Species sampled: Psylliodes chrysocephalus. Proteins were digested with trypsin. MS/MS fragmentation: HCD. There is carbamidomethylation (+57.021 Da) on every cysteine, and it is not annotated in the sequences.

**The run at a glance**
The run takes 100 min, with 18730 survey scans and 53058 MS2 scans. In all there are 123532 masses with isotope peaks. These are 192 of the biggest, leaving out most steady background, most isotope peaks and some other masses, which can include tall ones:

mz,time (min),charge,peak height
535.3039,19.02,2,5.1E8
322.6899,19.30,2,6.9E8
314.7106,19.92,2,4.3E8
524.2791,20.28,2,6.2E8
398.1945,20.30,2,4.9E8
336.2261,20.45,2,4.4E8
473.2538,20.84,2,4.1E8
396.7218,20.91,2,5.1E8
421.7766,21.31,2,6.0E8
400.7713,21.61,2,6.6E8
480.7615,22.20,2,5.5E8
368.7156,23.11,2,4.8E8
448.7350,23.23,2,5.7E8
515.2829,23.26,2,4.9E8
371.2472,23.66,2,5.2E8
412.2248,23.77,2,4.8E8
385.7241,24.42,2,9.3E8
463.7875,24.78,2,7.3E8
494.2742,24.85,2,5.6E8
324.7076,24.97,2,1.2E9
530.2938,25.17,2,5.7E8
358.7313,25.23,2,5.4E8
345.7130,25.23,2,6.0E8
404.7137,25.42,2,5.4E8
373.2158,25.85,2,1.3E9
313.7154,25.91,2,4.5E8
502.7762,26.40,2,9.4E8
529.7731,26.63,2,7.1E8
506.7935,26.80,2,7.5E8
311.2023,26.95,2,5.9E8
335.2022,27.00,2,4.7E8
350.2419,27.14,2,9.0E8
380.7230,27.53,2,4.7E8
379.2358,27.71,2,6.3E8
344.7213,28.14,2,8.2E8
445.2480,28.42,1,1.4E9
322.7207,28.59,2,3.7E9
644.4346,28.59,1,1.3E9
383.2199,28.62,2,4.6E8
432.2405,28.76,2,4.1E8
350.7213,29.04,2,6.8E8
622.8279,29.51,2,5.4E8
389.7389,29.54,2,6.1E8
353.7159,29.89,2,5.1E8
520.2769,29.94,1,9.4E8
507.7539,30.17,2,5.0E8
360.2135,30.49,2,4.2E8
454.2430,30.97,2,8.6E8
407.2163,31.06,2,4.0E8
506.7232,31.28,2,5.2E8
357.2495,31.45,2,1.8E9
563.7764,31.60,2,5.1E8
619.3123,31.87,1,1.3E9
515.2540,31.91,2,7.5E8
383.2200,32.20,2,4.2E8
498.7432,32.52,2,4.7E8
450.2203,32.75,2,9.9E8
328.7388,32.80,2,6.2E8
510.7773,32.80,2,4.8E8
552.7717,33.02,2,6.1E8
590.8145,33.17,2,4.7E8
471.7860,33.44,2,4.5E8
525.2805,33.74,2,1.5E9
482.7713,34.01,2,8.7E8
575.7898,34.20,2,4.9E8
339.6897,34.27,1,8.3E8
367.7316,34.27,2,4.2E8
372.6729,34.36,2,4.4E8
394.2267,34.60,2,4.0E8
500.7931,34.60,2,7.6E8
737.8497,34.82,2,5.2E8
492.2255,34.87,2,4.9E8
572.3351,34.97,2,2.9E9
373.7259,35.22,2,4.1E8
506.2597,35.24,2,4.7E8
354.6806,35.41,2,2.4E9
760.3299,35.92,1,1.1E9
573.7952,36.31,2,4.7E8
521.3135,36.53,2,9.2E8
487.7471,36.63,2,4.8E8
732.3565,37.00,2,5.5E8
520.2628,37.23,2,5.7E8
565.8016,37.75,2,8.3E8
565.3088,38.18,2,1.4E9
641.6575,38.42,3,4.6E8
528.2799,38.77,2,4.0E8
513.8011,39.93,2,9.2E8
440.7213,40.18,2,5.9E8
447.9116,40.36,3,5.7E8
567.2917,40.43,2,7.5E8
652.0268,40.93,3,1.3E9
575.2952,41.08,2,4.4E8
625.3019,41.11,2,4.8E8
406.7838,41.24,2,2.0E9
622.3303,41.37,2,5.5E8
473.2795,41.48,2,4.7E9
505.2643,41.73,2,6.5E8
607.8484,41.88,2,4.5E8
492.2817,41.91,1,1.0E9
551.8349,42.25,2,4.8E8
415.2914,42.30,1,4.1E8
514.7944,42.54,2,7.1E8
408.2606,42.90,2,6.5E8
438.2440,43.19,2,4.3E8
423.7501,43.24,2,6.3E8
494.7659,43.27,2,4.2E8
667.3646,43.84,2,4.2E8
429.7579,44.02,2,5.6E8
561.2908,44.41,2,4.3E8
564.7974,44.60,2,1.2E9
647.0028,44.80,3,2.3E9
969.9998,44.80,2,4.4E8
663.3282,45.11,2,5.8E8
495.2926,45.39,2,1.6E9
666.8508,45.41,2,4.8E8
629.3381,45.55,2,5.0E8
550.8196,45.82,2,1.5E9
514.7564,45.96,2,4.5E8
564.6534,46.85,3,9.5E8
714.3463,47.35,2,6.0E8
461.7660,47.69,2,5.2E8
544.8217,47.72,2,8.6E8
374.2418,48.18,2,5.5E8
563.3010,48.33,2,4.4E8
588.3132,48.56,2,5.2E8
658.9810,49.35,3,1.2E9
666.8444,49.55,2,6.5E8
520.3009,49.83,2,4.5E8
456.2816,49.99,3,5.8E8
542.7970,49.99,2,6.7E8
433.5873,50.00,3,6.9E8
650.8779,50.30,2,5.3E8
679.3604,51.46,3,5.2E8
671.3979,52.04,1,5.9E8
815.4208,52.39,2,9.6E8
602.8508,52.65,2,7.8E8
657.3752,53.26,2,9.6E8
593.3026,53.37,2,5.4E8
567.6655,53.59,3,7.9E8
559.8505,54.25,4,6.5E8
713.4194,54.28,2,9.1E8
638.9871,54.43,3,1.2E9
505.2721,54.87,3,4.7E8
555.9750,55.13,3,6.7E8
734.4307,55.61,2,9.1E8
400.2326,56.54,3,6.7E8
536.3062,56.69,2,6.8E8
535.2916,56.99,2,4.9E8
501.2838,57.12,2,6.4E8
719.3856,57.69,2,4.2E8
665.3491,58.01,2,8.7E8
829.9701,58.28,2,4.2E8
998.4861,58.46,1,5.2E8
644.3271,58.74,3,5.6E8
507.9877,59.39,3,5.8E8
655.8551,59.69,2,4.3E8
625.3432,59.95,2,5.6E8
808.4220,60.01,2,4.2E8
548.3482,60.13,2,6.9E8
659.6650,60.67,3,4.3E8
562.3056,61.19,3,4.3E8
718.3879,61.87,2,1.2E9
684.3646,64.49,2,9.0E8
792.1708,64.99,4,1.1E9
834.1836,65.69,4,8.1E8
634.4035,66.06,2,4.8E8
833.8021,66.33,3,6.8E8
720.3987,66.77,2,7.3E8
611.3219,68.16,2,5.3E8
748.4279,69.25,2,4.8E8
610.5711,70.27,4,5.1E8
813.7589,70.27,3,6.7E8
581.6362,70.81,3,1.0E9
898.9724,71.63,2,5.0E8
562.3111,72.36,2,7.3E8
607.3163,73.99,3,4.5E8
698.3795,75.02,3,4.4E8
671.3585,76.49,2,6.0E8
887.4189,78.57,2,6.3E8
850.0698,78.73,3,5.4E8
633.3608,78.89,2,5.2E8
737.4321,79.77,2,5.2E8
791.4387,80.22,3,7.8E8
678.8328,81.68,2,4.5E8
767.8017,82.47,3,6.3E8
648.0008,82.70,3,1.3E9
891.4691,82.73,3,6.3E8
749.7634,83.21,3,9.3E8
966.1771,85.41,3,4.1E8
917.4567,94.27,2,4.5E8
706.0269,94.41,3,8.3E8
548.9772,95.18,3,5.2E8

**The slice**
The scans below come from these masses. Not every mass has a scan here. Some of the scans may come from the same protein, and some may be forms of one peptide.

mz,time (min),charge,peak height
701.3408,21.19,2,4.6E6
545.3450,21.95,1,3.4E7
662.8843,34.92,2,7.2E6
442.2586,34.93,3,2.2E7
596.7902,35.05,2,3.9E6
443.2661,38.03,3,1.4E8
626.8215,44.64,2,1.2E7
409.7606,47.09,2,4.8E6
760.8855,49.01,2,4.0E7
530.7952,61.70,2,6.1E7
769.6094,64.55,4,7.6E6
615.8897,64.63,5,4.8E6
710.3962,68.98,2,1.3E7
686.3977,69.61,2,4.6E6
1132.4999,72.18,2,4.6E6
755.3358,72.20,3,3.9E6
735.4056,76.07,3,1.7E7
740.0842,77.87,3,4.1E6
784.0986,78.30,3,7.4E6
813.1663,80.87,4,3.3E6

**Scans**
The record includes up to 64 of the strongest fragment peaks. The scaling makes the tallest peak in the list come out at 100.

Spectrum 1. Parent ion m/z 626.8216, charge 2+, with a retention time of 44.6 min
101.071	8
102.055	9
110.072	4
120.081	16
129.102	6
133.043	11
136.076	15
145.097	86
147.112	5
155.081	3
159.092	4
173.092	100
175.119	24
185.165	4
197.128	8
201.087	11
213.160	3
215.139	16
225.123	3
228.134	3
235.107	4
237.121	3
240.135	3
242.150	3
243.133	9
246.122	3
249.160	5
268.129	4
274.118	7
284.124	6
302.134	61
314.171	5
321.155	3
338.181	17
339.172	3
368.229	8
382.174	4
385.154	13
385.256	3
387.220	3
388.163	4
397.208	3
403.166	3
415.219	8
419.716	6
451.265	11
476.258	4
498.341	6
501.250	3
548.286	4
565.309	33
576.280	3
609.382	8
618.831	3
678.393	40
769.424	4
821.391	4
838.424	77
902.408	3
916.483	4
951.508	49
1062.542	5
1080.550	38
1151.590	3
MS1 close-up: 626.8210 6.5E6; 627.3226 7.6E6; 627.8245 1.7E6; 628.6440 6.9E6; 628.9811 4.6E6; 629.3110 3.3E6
Peak identities:
102.055 → immonium E
133.043 → immonium C(cam)
136.076 → immonium Y
145.097 → a2
155.081 → b2-H2O
173.092 → b2
175.119 → y1
201.087 → int AE
215.139 → int EL-CO
225.123 → int EL-H2O
228.134 → int LN
243.133 → int EL
284.124 → b3-H2O
302.134 → b3
314.171 → int AEL
321.155 → y2-NH3
338.181 → y2
385.154 → int ELC-H2O
388.163 → int CLN
397.208 → b4-H2O
403.166 → int ELC
415.219 → b4
419.716 → y6^2
451.265 → y3
476.258 → y7^2
501.250 → int LCLN
548.286 → y4-NH3
565.309 → y4
678.393 → y5
821.391 → y6-NH3
838.424 → y6
951.508 → y7
1062.542 → y8-H2O
1080.550 → y8
1151.590 → y9
Possible sequences: {"TAELCLNLYR": "99%"}
Protein: a variant or close relative of Glucose-6-phosphate 1-dehydrogenase (PSYICH_LOCUS4146, A0A9P0CN54)

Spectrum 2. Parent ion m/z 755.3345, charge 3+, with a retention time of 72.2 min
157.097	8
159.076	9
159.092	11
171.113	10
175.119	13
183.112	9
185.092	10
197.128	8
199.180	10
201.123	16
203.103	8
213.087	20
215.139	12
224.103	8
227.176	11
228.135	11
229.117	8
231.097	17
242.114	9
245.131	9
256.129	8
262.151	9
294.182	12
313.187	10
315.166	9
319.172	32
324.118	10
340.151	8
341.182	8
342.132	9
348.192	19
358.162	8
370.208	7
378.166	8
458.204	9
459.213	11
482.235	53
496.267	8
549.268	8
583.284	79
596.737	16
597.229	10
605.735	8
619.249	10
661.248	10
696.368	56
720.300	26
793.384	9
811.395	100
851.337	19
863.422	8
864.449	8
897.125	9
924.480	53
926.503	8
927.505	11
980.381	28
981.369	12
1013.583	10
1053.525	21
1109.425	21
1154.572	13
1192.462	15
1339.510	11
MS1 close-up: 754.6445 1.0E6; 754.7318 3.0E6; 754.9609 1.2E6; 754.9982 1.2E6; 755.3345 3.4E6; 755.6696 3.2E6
Peak identities:
171.113 → a2
175.119 → y1
197.128 → int LT-H2O
201.123 → int LD-CO
203.103 → int ET-CO
213.087 → int ET-H2O
215.139 → int LT
228.135 → a3
229.117 → int LD
231.097 → int ET
256.129 → b3
262.151 → y2
319.172 → y3
340.151 → int ELD-H2O
358.162 → int ELD
458.204 → b5
482.235 → y4
583.284 → y5
696.368 → y6
720.300 → b7
793.384 → y7-H2O
811.395 → y7
851.337 → b8
924.480 → y8
980.381 → b9
1053.525 → y9
1109.425 → b10
1154.572 → y10
1192.462 → b11-H2O
1339.510 → b12
Possible sequences: {"TPGMAFDMEETELDLTYGSR at M+1": "99%"}
Protein: Glucose-6-phosphate 1-dehydrogenase (PSYICH_LOCUS4146, A0A9P0CN54)

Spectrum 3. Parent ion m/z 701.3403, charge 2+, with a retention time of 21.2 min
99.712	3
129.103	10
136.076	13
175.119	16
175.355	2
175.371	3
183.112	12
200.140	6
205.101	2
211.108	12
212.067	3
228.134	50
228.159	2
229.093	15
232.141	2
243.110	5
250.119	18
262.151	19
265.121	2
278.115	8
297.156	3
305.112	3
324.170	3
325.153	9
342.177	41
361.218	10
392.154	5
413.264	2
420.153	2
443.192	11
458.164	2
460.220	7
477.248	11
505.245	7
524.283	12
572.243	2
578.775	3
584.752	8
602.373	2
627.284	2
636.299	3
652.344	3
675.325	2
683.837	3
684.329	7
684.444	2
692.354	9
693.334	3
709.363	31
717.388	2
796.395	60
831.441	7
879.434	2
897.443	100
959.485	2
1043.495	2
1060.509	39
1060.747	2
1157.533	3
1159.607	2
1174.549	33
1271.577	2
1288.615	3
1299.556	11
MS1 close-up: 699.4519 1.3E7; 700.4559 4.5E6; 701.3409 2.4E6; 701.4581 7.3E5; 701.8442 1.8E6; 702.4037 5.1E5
Peak identities:
136.076 → immonium Y
175.119 → y1
200.140 → a2
211.108 → b2-NH3
228.134 → b2
229.093 → int NN
250.119 → int NY-CO
262.151 → y2
278.115 → int NY
324.170 → b3-H2O
325.153 → b3-NH3
342.177 → b3
361.218 → y3
392.154 → int NNY
477.248 → a4
505.245 → b4
524.283 → y4
578.775 → y10-H2O^2
652.344 → y5
709.363 → y6
796.395 → y7
879.434 → y8-H2O
897.443 → y8
1060.509 → y9
1157.533 → y10-NH3
1174.549 → y10
Possible sequences: {"LNNYTSGQYVSR": "99%"}
Protein: Glucose-6-phosphate 1-dehydrogenase (PSYICH_LOCUS4146, A0A9P0CN54)

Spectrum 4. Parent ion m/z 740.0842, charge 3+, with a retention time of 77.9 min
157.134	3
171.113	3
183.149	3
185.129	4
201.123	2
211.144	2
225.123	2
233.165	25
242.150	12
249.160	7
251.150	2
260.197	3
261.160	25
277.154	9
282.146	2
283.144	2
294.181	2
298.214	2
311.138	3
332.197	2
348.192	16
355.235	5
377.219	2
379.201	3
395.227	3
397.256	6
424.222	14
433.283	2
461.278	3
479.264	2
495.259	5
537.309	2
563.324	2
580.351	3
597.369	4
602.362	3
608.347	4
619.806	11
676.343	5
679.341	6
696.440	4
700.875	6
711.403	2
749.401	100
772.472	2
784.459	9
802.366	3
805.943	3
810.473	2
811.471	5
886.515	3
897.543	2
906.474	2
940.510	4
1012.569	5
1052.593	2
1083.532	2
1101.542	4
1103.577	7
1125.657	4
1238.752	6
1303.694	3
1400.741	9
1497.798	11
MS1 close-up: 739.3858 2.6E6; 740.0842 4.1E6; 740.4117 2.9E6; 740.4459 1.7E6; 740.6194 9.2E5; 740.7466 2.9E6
Peak identities:
157.134 → int LA-CO
183.149 → int LP-CO
185.129 → int LA
201.123 → int SI
211.144 → int LP
233.165 → a2
249.160 → int YL-CO
251.150 → int HI
260.197 → y2
261.160 → b2
277.154 → int YL
282.146 → int PPS
283.144 → int FY-CO
298.214 → int LAL
311.138 → int FY
348.192 → int YLA
395.227 → int LPPS
397.256 → y3
424.222 → b3
461.278 → int YLAL
495.259 → int FYLA
537.309 → b4
580.351 → y5-NH3
597.369 → y5
608.347 → b5
696.440 → y6
700.875 → y12^2
749.401 → y13^2
805.943 → y14^2
811.471 → y7
940.510 → y8
1103.577 → y9
1303.694 → y11
1400.741 → y12
1497.798 → y13
Possible sequences: {"LFYLALPPSIYEDVTVHIK": "90%"}
Protein: a variant or close relative of Glucose-6-phosphate 1-dehydrogenase (PSYICH_LOCUS4146, A0A9P0CN54)

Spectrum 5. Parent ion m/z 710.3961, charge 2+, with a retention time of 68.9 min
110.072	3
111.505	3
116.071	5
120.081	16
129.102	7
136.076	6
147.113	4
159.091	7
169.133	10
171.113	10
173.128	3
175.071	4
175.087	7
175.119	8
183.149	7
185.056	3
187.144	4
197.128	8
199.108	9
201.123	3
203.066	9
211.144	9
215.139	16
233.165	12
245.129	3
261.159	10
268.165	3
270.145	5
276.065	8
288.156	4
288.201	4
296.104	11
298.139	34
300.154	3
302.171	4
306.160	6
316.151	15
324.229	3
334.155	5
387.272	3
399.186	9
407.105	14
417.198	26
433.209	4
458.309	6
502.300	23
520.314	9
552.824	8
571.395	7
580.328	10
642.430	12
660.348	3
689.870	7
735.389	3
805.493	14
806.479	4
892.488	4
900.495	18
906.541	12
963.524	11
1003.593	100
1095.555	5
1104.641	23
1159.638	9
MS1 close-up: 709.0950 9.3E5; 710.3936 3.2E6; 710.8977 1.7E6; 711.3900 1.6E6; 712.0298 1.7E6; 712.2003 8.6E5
Peak identities:
136.076 → immonium Y
171.113 → int AV
173.128 → int SI-CO
175.071 → a2
175.119 → y1
185.056 → b2-H2O
187.144 → int IT-CO
197.128 → int IT-H2O
199.108 → int TP
201.123 → int SI
203.066 → b2
215.139 → int IT
288.156 → a3
288.201 → y2
298.139 → b3-H2O
300.154 → int TPT
302.171 → int SIT
316.151 → b3
387.272 → y3
399.186 → b4-H2O
417.198 → b4
433.209 → int PTYA
458.309 → y4
502.300 → y9^2
552.824 → y10^2
571.395 → y5
642.430 → y6
805.493 → y7
906.541 → y8
1003.593 → y9
1104.641 → y10
Possible sequences: {"DSITPTYALAVLR": "99%"}
Protein: Glucose-6-phosphate 1-dehydrogenase (PSYICH_LOCUS4146, A0A9P0CN54)

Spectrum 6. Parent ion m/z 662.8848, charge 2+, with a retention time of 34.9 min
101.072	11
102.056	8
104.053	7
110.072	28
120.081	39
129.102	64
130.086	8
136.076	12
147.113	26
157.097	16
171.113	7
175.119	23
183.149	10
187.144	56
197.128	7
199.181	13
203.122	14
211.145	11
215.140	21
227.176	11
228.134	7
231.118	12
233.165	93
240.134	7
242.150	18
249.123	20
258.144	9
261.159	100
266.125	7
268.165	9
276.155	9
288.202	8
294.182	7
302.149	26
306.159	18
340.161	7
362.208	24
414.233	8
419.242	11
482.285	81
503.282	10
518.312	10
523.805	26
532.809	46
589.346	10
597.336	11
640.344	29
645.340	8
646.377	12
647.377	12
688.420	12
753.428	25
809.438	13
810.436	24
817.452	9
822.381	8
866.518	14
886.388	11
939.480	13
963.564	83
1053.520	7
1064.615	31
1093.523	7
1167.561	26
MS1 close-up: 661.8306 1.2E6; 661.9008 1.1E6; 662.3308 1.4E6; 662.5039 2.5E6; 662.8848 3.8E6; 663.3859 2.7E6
Peak identities:
101.072 → immonium Q
102.056 → immonium E
110.072 → immonium H
120.081 → immonium F
129.102 → y1-H2O
130.086 → y1-NH3
147.113 → y1
183.149 → int PL-CO
199.181 → int LL-CO
211.145 → int PL
227.176 → int LL
228.134 → int QV
233.165 → a2
249.123 → int FT
258.144 → y2-H2O
261.159 → b2
266.125 → int HQ
276.155 → y2
362.208 → b3
482.285 → y8^2
503.282 → y4
523.805 → y9-H2O^2
532.809 → y9^2
589.346 → int PLLHQ
597.336 → y10-H2O^2
640.344 → y5
753.428 → y6
866.518 → y7
963.564 → y8
1064.615 → y9
Possible sequences: {"IFTPLLHQVEK": "99%"}
Protein: a variant or close relative of Glucose-6-phosphate 1-dehydrogenase (PSYICH_LOCUS4146, A0A9P0CN54)

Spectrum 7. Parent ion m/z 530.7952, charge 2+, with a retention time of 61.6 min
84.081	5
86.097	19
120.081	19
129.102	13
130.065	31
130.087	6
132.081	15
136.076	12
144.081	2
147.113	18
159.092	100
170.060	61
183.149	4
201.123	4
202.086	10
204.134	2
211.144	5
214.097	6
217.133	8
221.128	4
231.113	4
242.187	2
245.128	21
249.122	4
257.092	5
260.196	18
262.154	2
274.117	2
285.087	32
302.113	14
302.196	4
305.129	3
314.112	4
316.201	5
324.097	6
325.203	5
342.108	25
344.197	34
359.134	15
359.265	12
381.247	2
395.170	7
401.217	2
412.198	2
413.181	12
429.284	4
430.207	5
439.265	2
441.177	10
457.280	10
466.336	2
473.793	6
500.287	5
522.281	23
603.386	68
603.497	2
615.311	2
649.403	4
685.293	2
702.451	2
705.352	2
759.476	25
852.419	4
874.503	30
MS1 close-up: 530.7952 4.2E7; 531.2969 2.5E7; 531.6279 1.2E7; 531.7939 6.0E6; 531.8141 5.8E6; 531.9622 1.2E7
Peak identities:
84.081 → immonium K-NH3
86.097 → immonium L/I
120.081 → immonium F
129.102 → y1-H2O
130.087 → y1-NH3
147.113 → y1
159.092 → immonium W
217.133 → int PF-CO
242.187 → y2-H2O
245.128 → int PF
260.196 → y2
274.117 → a2
302.113 → b2
302.196 → y5^2
344.197 → int VPF
359.134 → b3
359.265 → y3
401.217 → int GVPF
457.280 → int PFVL
522.281 → p-NH3^2
603.386 → y5
702.451 → y6
759.476 → y7
874.503 → y8
Possible sequences: {"WDGVPFVLK": "99%"}
Protein: Glucose-6-phosphate 1-dehydrogenase (PSYICH_LOCUS4146, A0A9P0CN54)

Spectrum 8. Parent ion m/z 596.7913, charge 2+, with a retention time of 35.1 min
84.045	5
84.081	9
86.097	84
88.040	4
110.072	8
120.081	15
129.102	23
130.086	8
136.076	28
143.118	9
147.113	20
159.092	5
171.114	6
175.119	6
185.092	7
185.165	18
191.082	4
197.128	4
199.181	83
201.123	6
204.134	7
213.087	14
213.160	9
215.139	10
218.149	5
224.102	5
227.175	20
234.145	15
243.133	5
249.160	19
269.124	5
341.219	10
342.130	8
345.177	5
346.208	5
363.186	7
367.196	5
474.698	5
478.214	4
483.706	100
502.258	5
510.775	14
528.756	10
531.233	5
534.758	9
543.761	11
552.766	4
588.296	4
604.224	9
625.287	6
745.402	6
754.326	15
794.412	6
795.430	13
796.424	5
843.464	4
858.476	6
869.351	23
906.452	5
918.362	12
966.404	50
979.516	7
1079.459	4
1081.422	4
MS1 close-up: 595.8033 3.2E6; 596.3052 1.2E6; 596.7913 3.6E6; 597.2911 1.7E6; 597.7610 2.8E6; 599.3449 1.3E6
Peak identities:
84.045 → immonium E-H2O
84.081 → immonium K-NH3
86.097 → immonium L/I
88.040 → immonium D
120.081 → immonium F
129.102 → y1-H2O
130.086 → y1-NH3
147.113 → y1
185.092 → int PD-CO
199.181 → a2
213.087 → int PD
227.175 → b2
234.145 → y2
342.130 → int PDE
345.177 → y3-H2O
363.186 → y3
474.698 → y8-H2O^2
478.214 → y4
483.706 → y8^2
604.224 → int PDEFD
625.287 → y5
754.326 → y6
869.351 → y7
966.404 → y8
Possible sequences: {"LIPDEFDESK": "99%"}
Protein: Glucose-6-phosphate 1-dehydrogenase (PSYICH_LOCUS4146, A0A9P0CN54)

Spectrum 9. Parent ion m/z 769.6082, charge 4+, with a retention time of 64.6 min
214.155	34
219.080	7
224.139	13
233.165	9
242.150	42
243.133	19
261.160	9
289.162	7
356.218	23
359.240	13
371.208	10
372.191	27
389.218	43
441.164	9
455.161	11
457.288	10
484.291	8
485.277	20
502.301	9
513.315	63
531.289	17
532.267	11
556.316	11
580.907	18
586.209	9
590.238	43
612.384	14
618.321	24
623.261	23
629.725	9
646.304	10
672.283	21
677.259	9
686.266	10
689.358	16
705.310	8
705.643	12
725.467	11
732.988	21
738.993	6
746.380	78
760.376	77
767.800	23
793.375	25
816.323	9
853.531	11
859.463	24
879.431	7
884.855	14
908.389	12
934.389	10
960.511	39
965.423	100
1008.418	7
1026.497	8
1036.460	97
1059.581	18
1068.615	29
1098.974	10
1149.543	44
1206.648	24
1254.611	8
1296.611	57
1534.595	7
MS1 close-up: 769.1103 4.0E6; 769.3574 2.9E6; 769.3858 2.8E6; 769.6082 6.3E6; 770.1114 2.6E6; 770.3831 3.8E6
Peak identities:
219.080 → a2
242.150 → int LGA
359.240 → y3
455.161 → b8^2
531.289 → y5
586.209 → b10^2
590.238 → b15^3
618.321 → y6
623.261 → b16^3
629.725 → b11^2
672.283 → b17^3
677.259 → b12-H2O^2
686.266 → b12^2
689.358 → y7
705.310 → b18^3
705.643 → b18^3 iso1
738.993 → b19^3
746.380 → y8
767.800 → b13^2
816.323 → b14^2
859.463 → y9
884.855 → b15^2
934.389 → b16^2
960.511 → y10
1059.581 → y11
1098.974 → b19-H2O^2
1206.648 → y12
1534.595 → b13
Possible sequences: {"DMDHDGTHFDSLYPHVFVTLGASGDLAR at M+2": "99%"}
Protein: Glucose-6-phosphate 1-dehydrogenase (PSYICH_LOCUS4146, A0A9P0CN54)

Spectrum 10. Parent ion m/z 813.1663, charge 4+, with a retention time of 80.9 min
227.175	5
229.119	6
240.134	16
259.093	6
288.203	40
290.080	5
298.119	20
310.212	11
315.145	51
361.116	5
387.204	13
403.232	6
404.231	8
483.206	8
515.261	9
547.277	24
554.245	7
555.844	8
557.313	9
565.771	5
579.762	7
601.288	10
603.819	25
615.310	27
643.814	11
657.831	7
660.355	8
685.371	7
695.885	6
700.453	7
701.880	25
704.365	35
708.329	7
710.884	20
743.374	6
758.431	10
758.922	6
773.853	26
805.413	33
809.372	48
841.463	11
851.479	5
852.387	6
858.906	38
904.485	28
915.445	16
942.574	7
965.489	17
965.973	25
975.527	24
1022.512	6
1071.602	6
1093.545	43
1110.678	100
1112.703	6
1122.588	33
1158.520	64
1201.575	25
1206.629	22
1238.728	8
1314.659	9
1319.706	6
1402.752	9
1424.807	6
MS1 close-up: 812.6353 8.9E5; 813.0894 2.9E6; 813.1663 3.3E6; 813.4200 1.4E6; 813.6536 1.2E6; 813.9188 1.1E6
Peak identities:
229.119 → b2
288.203 → y2
403.232 → y3
547.277 → b9^2
579.762 → y10^2
603.819 → b10^2
615.310 → y5
643.814 → y11^2
660.355 → b11^2
701.880 → b12-H2O^2
708.329 → y12^2
710.884 → b12^2
743.374 → y6
773.853 → y13^2
809.372 → y14^2
858.906 → y15^2
915.445 → y16^2
965.489 → b8
965.973 → y17^2
1022.512 → y18^2
1093.545 → b9
1158.520 → y10
1206.629 → b10
1319.706 → b11
1402.752 → b12-H2O
Possible sequences: {"DIMQNHLLQILTLVAMEKPASCQPDDIR": "99%"}
Protein: Glucose-6-phosphate 1-dehydrogenase (PSYICH_LOCUS4146, A0A9P0CN54)
Likely co-fragmented peptide: LLCGLGAGVCEAIFAVTPMETVK (3+, m/z 812.75): b2 227.175, b3 387.204, b5 557.313, b7 685.371, y6 704.365, y7 805.413, b9 841.463, y8 904.485, y10 1122.588, b12 1201.575, b13 1314.659

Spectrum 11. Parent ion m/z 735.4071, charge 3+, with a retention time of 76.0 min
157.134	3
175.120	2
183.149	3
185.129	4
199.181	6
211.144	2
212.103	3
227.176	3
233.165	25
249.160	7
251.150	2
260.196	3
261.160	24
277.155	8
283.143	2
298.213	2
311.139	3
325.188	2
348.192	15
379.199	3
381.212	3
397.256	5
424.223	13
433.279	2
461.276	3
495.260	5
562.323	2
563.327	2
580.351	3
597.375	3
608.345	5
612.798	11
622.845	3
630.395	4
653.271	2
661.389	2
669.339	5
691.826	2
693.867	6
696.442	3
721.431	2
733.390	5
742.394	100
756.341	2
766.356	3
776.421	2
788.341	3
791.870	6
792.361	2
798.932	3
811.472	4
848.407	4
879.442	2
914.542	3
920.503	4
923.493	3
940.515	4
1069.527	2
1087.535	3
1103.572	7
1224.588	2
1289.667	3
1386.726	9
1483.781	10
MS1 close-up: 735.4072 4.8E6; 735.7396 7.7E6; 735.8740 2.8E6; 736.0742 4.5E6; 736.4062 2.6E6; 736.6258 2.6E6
Peak identities:
157.134 → int LA-CO
183.149 → int LP-CO
185.129 → int LA
211.144 → int LP
233.165 → a2
249.160 → int YL-CO
251.150 → int HI
260.196 → y2
261.160 → b2
277.155 → int YL
283.143 → int FY-CO
298.213 → int LAL
311.139 → int FY
348.192 → int YLA
381.212 → int PPSV
397.256 → y3
424.223 → b3
461.276 → int YLAL
495.260 → int FYLA
580.351 → y5-NH3
597.375 → y5
608.345 → b5
693.867 → y12^2
696.442 → y6
721.431 → b6
733.390 → y13-H2O^2
742.394 → y13^2
798.932 → y14^2
811.472 → y7
940.515 → y8
1103.572 → y9
1289.667 → y11
1386.726 → y12
1483.781 → y13
Possible sequences: {"LFYLALPPSVYEDVTVHIK": "99%"}
Protein: Glucose-6-phosphate 1-dehydrogenase (PSYICH_LOCUS4146, A0A9P0CN54)

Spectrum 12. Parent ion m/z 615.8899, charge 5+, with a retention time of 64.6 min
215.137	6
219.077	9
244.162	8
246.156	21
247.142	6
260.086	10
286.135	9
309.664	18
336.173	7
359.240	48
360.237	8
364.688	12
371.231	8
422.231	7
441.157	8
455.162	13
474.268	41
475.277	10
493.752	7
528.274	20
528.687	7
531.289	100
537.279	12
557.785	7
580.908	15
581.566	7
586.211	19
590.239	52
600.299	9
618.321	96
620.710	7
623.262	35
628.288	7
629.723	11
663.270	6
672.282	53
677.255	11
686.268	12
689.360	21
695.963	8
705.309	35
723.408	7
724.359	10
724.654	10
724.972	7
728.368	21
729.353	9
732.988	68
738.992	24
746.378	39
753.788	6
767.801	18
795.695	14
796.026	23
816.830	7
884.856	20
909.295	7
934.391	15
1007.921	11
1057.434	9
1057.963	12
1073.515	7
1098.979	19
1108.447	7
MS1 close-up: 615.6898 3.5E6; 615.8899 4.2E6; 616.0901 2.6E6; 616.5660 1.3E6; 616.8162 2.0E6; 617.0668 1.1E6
Peak identities:
219.077 → a2
246.156 → y2
260.086 → int SGD
309.664 → y6^2
359.240 → y3
364.688 → y8-H2O^2
371.231 → int VTLG
455.162 → b8^2
474.268 → y4
531.289 → y5
586.211 → b10^2
590.239 → b15^3
618.321 → y6
623.262 → b16^3
629.723 → b11^2
672.282 → b17^3
686.268 → b12^2
689.360 → y7
705.309 → b18^3
728.368 → y8-H2O
729.353 → y8-NH3
738.992 → b19^3
746.378 → y8
767.801 → b13^2
795.695 → b21^3
796.026 → b21^3 iso1
884.856 → b15^2
934.391 → b16^2
1007.921 → b17^2
1098.979 → b19-H2O^2
Possible sequences: {"DMDHDGTHFDSLYPHVFVTLGASGDLAR at M+2": "99%"}
Protein: Glucose-6-phosphate 1-dehydrogenase (PSYICH_LOCUS4146, A0A9P0CN54)

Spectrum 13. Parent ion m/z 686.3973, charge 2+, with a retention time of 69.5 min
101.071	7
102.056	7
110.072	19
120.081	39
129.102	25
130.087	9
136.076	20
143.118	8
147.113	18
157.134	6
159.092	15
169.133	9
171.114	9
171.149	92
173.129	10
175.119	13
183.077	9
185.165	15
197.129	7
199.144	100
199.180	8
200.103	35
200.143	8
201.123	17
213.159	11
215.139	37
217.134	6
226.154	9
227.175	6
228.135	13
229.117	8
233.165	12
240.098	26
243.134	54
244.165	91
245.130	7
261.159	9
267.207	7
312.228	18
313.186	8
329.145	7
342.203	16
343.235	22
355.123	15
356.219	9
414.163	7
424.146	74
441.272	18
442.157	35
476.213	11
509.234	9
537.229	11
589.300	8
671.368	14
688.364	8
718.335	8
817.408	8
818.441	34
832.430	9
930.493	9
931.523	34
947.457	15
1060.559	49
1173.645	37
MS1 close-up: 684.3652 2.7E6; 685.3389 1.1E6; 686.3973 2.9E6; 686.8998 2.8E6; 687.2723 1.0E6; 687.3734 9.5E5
Peak identities:
102.056 → immonium E
120.081 → immonium F
129.102 → y1-H2O
130.087 → y1-NH3
147.113 → y1
169.133 → int VP-CO
171.149 → a2
185.165 → int VI-CO
197.129 → int VP
199.144 → b2
213.159 → int VI
215.139 → int IE-CO
226.154 → y2-H2O
233.165 → int LF-CO
243.134 → int IE
244.165 → y2
261.159 → int LF
312.228 → b3
329.145 → int NDV
342.203 → int VIE
343.235 → y3
356.219 → int IEL
441.272 → b4
476.213 → int FNDV
671.368 → y6
818.441 → y7
930.493 → b8
931.523 → y8
1060.559 → y9
1173.645 → y10
Possible sequences: {"VVIELFNDVVPK": "99%"}
Protein: PPIase cyclophilin-type domain-containing protein (PSYICH_LOCUS12372, A0A9P0CYC7)

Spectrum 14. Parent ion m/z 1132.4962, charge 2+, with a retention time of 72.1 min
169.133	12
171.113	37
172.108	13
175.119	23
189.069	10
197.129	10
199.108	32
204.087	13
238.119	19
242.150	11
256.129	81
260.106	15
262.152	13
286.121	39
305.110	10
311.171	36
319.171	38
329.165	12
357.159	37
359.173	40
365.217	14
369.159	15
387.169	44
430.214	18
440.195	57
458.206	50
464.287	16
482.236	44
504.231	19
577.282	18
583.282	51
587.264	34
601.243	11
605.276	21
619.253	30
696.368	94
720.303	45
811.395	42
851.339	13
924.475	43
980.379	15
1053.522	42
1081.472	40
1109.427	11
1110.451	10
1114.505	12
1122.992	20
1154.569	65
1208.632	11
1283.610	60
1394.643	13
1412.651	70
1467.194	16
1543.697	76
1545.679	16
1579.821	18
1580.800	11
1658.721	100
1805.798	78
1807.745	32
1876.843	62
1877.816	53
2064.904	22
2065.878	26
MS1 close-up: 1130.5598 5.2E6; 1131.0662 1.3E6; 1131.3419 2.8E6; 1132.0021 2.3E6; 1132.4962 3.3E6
Peak identities:
171.113 → a2
175.119 → y1
189.069 → int GM
199.108 → b2
238.119 → b3-H2O
256.129 → b3
260.106 → int GMA
262.152 → y2
286.121 → int PGM
319.171 → y3
357.159 → int PGMA
359.173 → a4
369.159 → b4-H2O
387.169 → b4
430.214 → a5
440.195 → b5-H2O
458.206 → b5
482.236 → y4
504.231 → int PGMAF
577.282 → a6
583.282 → y5
587.264 → b6-H2O
605.276 → b6
619.253 → int PGMAFD
696.368 → y6
720.303 → b7
811.395 → y7
851.339 → b8
924.475 → y8
980.379 → b9
1053.522 → y9
1081.472 → y19^2
1109.427 → b10
1122.992 → p-H2O^2
1154.569 → y10
1283.610 → y11
1394.643 → y12-H2O
1412.651 → y12
1543.697 → y13
1658.721 → y14
1805.798 → y15
1876.843 → y16
2064.904 → y18
Possible sequences: {"TPGMAFDMEETELDLTYGSR at M+1": "99%"}
Protein: Glucose-6-phosphate 1-dehydrogenase (PSYICH_LOCUS4146, A0A9P0CN54)

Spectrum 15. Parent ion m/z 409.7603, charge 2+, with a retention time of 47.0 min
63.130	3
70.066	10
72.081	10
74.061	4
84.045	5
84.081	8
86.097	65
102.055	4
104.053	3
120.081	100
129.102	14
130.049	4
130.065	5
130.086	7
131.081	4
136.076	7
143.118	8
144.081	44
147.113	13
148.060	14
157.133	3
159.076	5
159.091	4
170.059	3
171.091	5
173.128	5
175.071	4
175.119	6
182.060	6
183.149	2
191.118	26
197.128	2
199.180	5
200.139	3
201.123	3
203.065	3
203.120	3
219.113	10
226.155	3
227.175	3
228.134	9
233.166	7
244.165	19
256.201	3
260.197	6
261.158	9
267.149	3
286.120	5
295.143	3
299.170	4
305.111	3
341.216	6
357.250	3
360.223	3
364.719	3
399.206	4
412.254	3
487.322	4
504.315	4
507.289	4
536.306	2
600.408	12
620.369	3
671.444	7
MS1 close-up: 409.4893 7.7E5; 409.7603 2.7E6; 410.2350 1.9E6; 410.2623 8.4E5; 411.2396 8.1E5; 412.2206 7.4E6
Peak identities:
84.081 → immonium K-NH3
86.097 → immonium L/I
120.081 → immonium F
129.102 → y1-H2O
130.086 → y1-NH3
147.113 → y1
191.118 → a2
199.180 → int IL-CO
200.139 → int LN-CO
219.113 → b2
227.175 → int IL
228.134 → int LN
244.165 → y4^2
260.197 → y2
299.170 → int ALN
341.216 → int LNI
412.254 → int ALNI
487.322 → y4
600.408 → y5
671.444 → y6
Possible sequences: {"FALNILK": "95%"}
Protein: Probable hydroxyacid-oxoacid transhydrogenase, mitochondrial (PSYICH_LOCUS4566, A0A9P0G5R9)

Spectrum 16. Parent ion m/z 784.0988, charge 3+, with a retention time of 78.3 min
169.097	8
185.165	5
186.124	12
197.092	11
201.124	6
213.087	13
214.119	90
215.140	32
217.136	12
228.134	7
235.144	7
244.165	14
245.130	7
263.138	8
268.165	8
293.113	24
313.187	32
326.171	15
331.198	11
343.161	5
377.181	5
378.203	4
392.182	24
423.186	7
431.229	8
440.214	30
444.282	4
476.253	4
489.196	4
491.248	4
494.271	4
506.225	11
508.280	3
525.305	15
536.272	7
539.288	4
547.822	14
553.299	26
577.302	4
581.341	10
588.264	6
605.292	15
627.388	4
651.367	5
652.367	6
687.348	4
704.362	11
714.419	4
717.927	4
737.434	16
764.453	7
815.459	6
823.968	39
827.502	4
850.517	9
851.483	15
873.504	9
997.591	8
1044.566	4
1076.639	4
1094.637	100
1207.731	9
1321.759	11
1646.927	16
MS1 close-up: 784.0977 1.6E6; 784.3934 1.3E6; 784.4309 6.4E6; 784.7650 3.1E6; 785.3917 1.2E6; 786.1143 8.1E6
Peak identities:
186.124 → a2
197.092 → b2-NH3
201.124 → int LS
213.087 → int PD
214.119 → b2
217.136 → int PF-CO
228.134 → int LN
235.144 → int VY-CO
244.165 → y2
245.130 → int PF
263.138 → int VY
293.113 → int YE
313.187 → b3
326.171 → int EVP
331.198 → y3
343.161 → int DLN
377.181 → int NVY
392.182 → int VYE
440.214 → int PDLN
444.282 → y4
476.253 → b4
491.248 → int VYEV
506.225 → int NVYE
547.822 → y10^2
553.299 → int PDLNL
577.302 → a5
581.341 → y5
588.264 → b5-NH3
605.292 → b5
651.367 → int PFLGVH
704.362 → b6
717.927 → y13^2
737.434 → y7
815.459 → y15-NH3^2
823.968 → y15^2
850.517 → y8
873.504 → y16^2
997.591 → y9
1094.637 → y10
1207.731 → y11
1321.759 → y12
1646.927 → y15
Possible sequences: {"VNVYEVPDLNLPFLGVHLSPK": "99%"}
Protein: L-2-hydroxyglutarate dehydrogenase, mitochondrial (PSYICH_LOCUS15033, A0A9P0DET9)

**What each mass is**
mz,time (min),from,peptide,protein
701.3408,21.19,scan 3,LNNYTSGQYVSR,Glucose-6-phosphate 1-dehydrogenase (A0A9P0CN54)
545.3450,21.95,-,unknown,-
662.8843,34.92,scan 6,IFTPLLHQVEK,a variant or close relative of Glucose-6-phosphate 1-dehydrogenase (A0A9P0CN54)
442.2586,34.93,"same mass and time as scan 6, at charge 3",IFTPLLHQVEK,a variant or close relative of Glucose-6-phosphate 1-dehydrogenase (A0A9P0CN54)
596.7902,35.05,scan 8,LIPDEFDESK,Glucose-6-phosphate 1-dehydrogenase (A0A9P0CN54)
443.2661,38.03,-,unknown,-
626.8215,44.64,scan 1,TAELCLNLYR,a variant or close relative of Glucose-6-phosphate 1-dehydrogenase (A0A9P0CN54)
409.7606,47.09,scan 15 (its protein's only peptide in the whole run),FALNILK,"Probable hydroxyacid-oxoacid transhydrogenase, mitochondrial (A0A9P0G5R9) (rests on one peptide)"
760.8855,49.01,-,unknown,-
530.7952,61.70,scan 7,WDGVPFVLK,Glucose-6-phosphate 1-dehydrogenase (A0A9P0CN54)
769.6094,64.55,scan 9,DMDHDGTHFDSLYPHVFVTLGASGDLAR at M+2,Glucose-6-phosphate 1-dehydrogenase (A0A9P0CN54)
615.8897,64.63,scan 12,DMDHDGTHFDSLYPHVFVTLGASGDLAR at M+2,Glucose-6-phosphate 1-dehydrogenase (A0A9P0CN54)
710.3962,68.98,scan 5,DSITPTYALAVLR,Glucose-6-phosphate 1-dehydrogenase (A0A9P0CN54)
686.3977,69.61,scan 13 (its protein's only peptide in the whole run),VVIELFNDVVPK,PPIase cyclophilin-type domain-containing protein (A0A9P0CYC7) (rests on one peptide)
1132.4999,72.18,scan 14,TPGMAFDMEETELDLTYGSR at M+1,Glucose-6-phosphate 1-dehydrogenase (A0A9P0CN54)
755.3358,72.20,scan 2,TPGMAFDMEETELDLTYGSR at M+1,Glucose-6-phosphate 1-dehydrogenase (A0A9P0CN54)
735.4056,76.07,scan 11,LFYLALPPSVYEDVTVHIK,Glucose-6-phosphate 1-dehydrogenase (A0A9P0CN54)
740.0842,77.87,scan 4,LFYLALPPSIYEDVTVHIK,a variant or close relative of Glucose-6-phosphate 1-dehydrogenase (A0A9P0CN54)
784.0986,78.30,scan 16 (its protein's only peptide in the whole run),VNVYEVPDLNLPFLGVHLSPK,"L-2-hydroxyglutarate dehydrogenase, mitochondrial (A0A9P0DET9) (rests on one peptide)"
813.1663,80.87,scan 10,DIMQNHLLQILTLVAMEKPASCQPDDIR,Glucose-6-phosphate 1-dehydrogenase (A0A9P0CN54)

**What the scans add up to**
- Scans 1, 2, 3, 4, 5, 6, 7, 8, 9, 10, 11, 12 and 14: 11 peptides of Glucose-6-phosphate 1-dehydrogenase (PSYICH_LOCUS4146, A0A9P0CN54) or of its close relatives.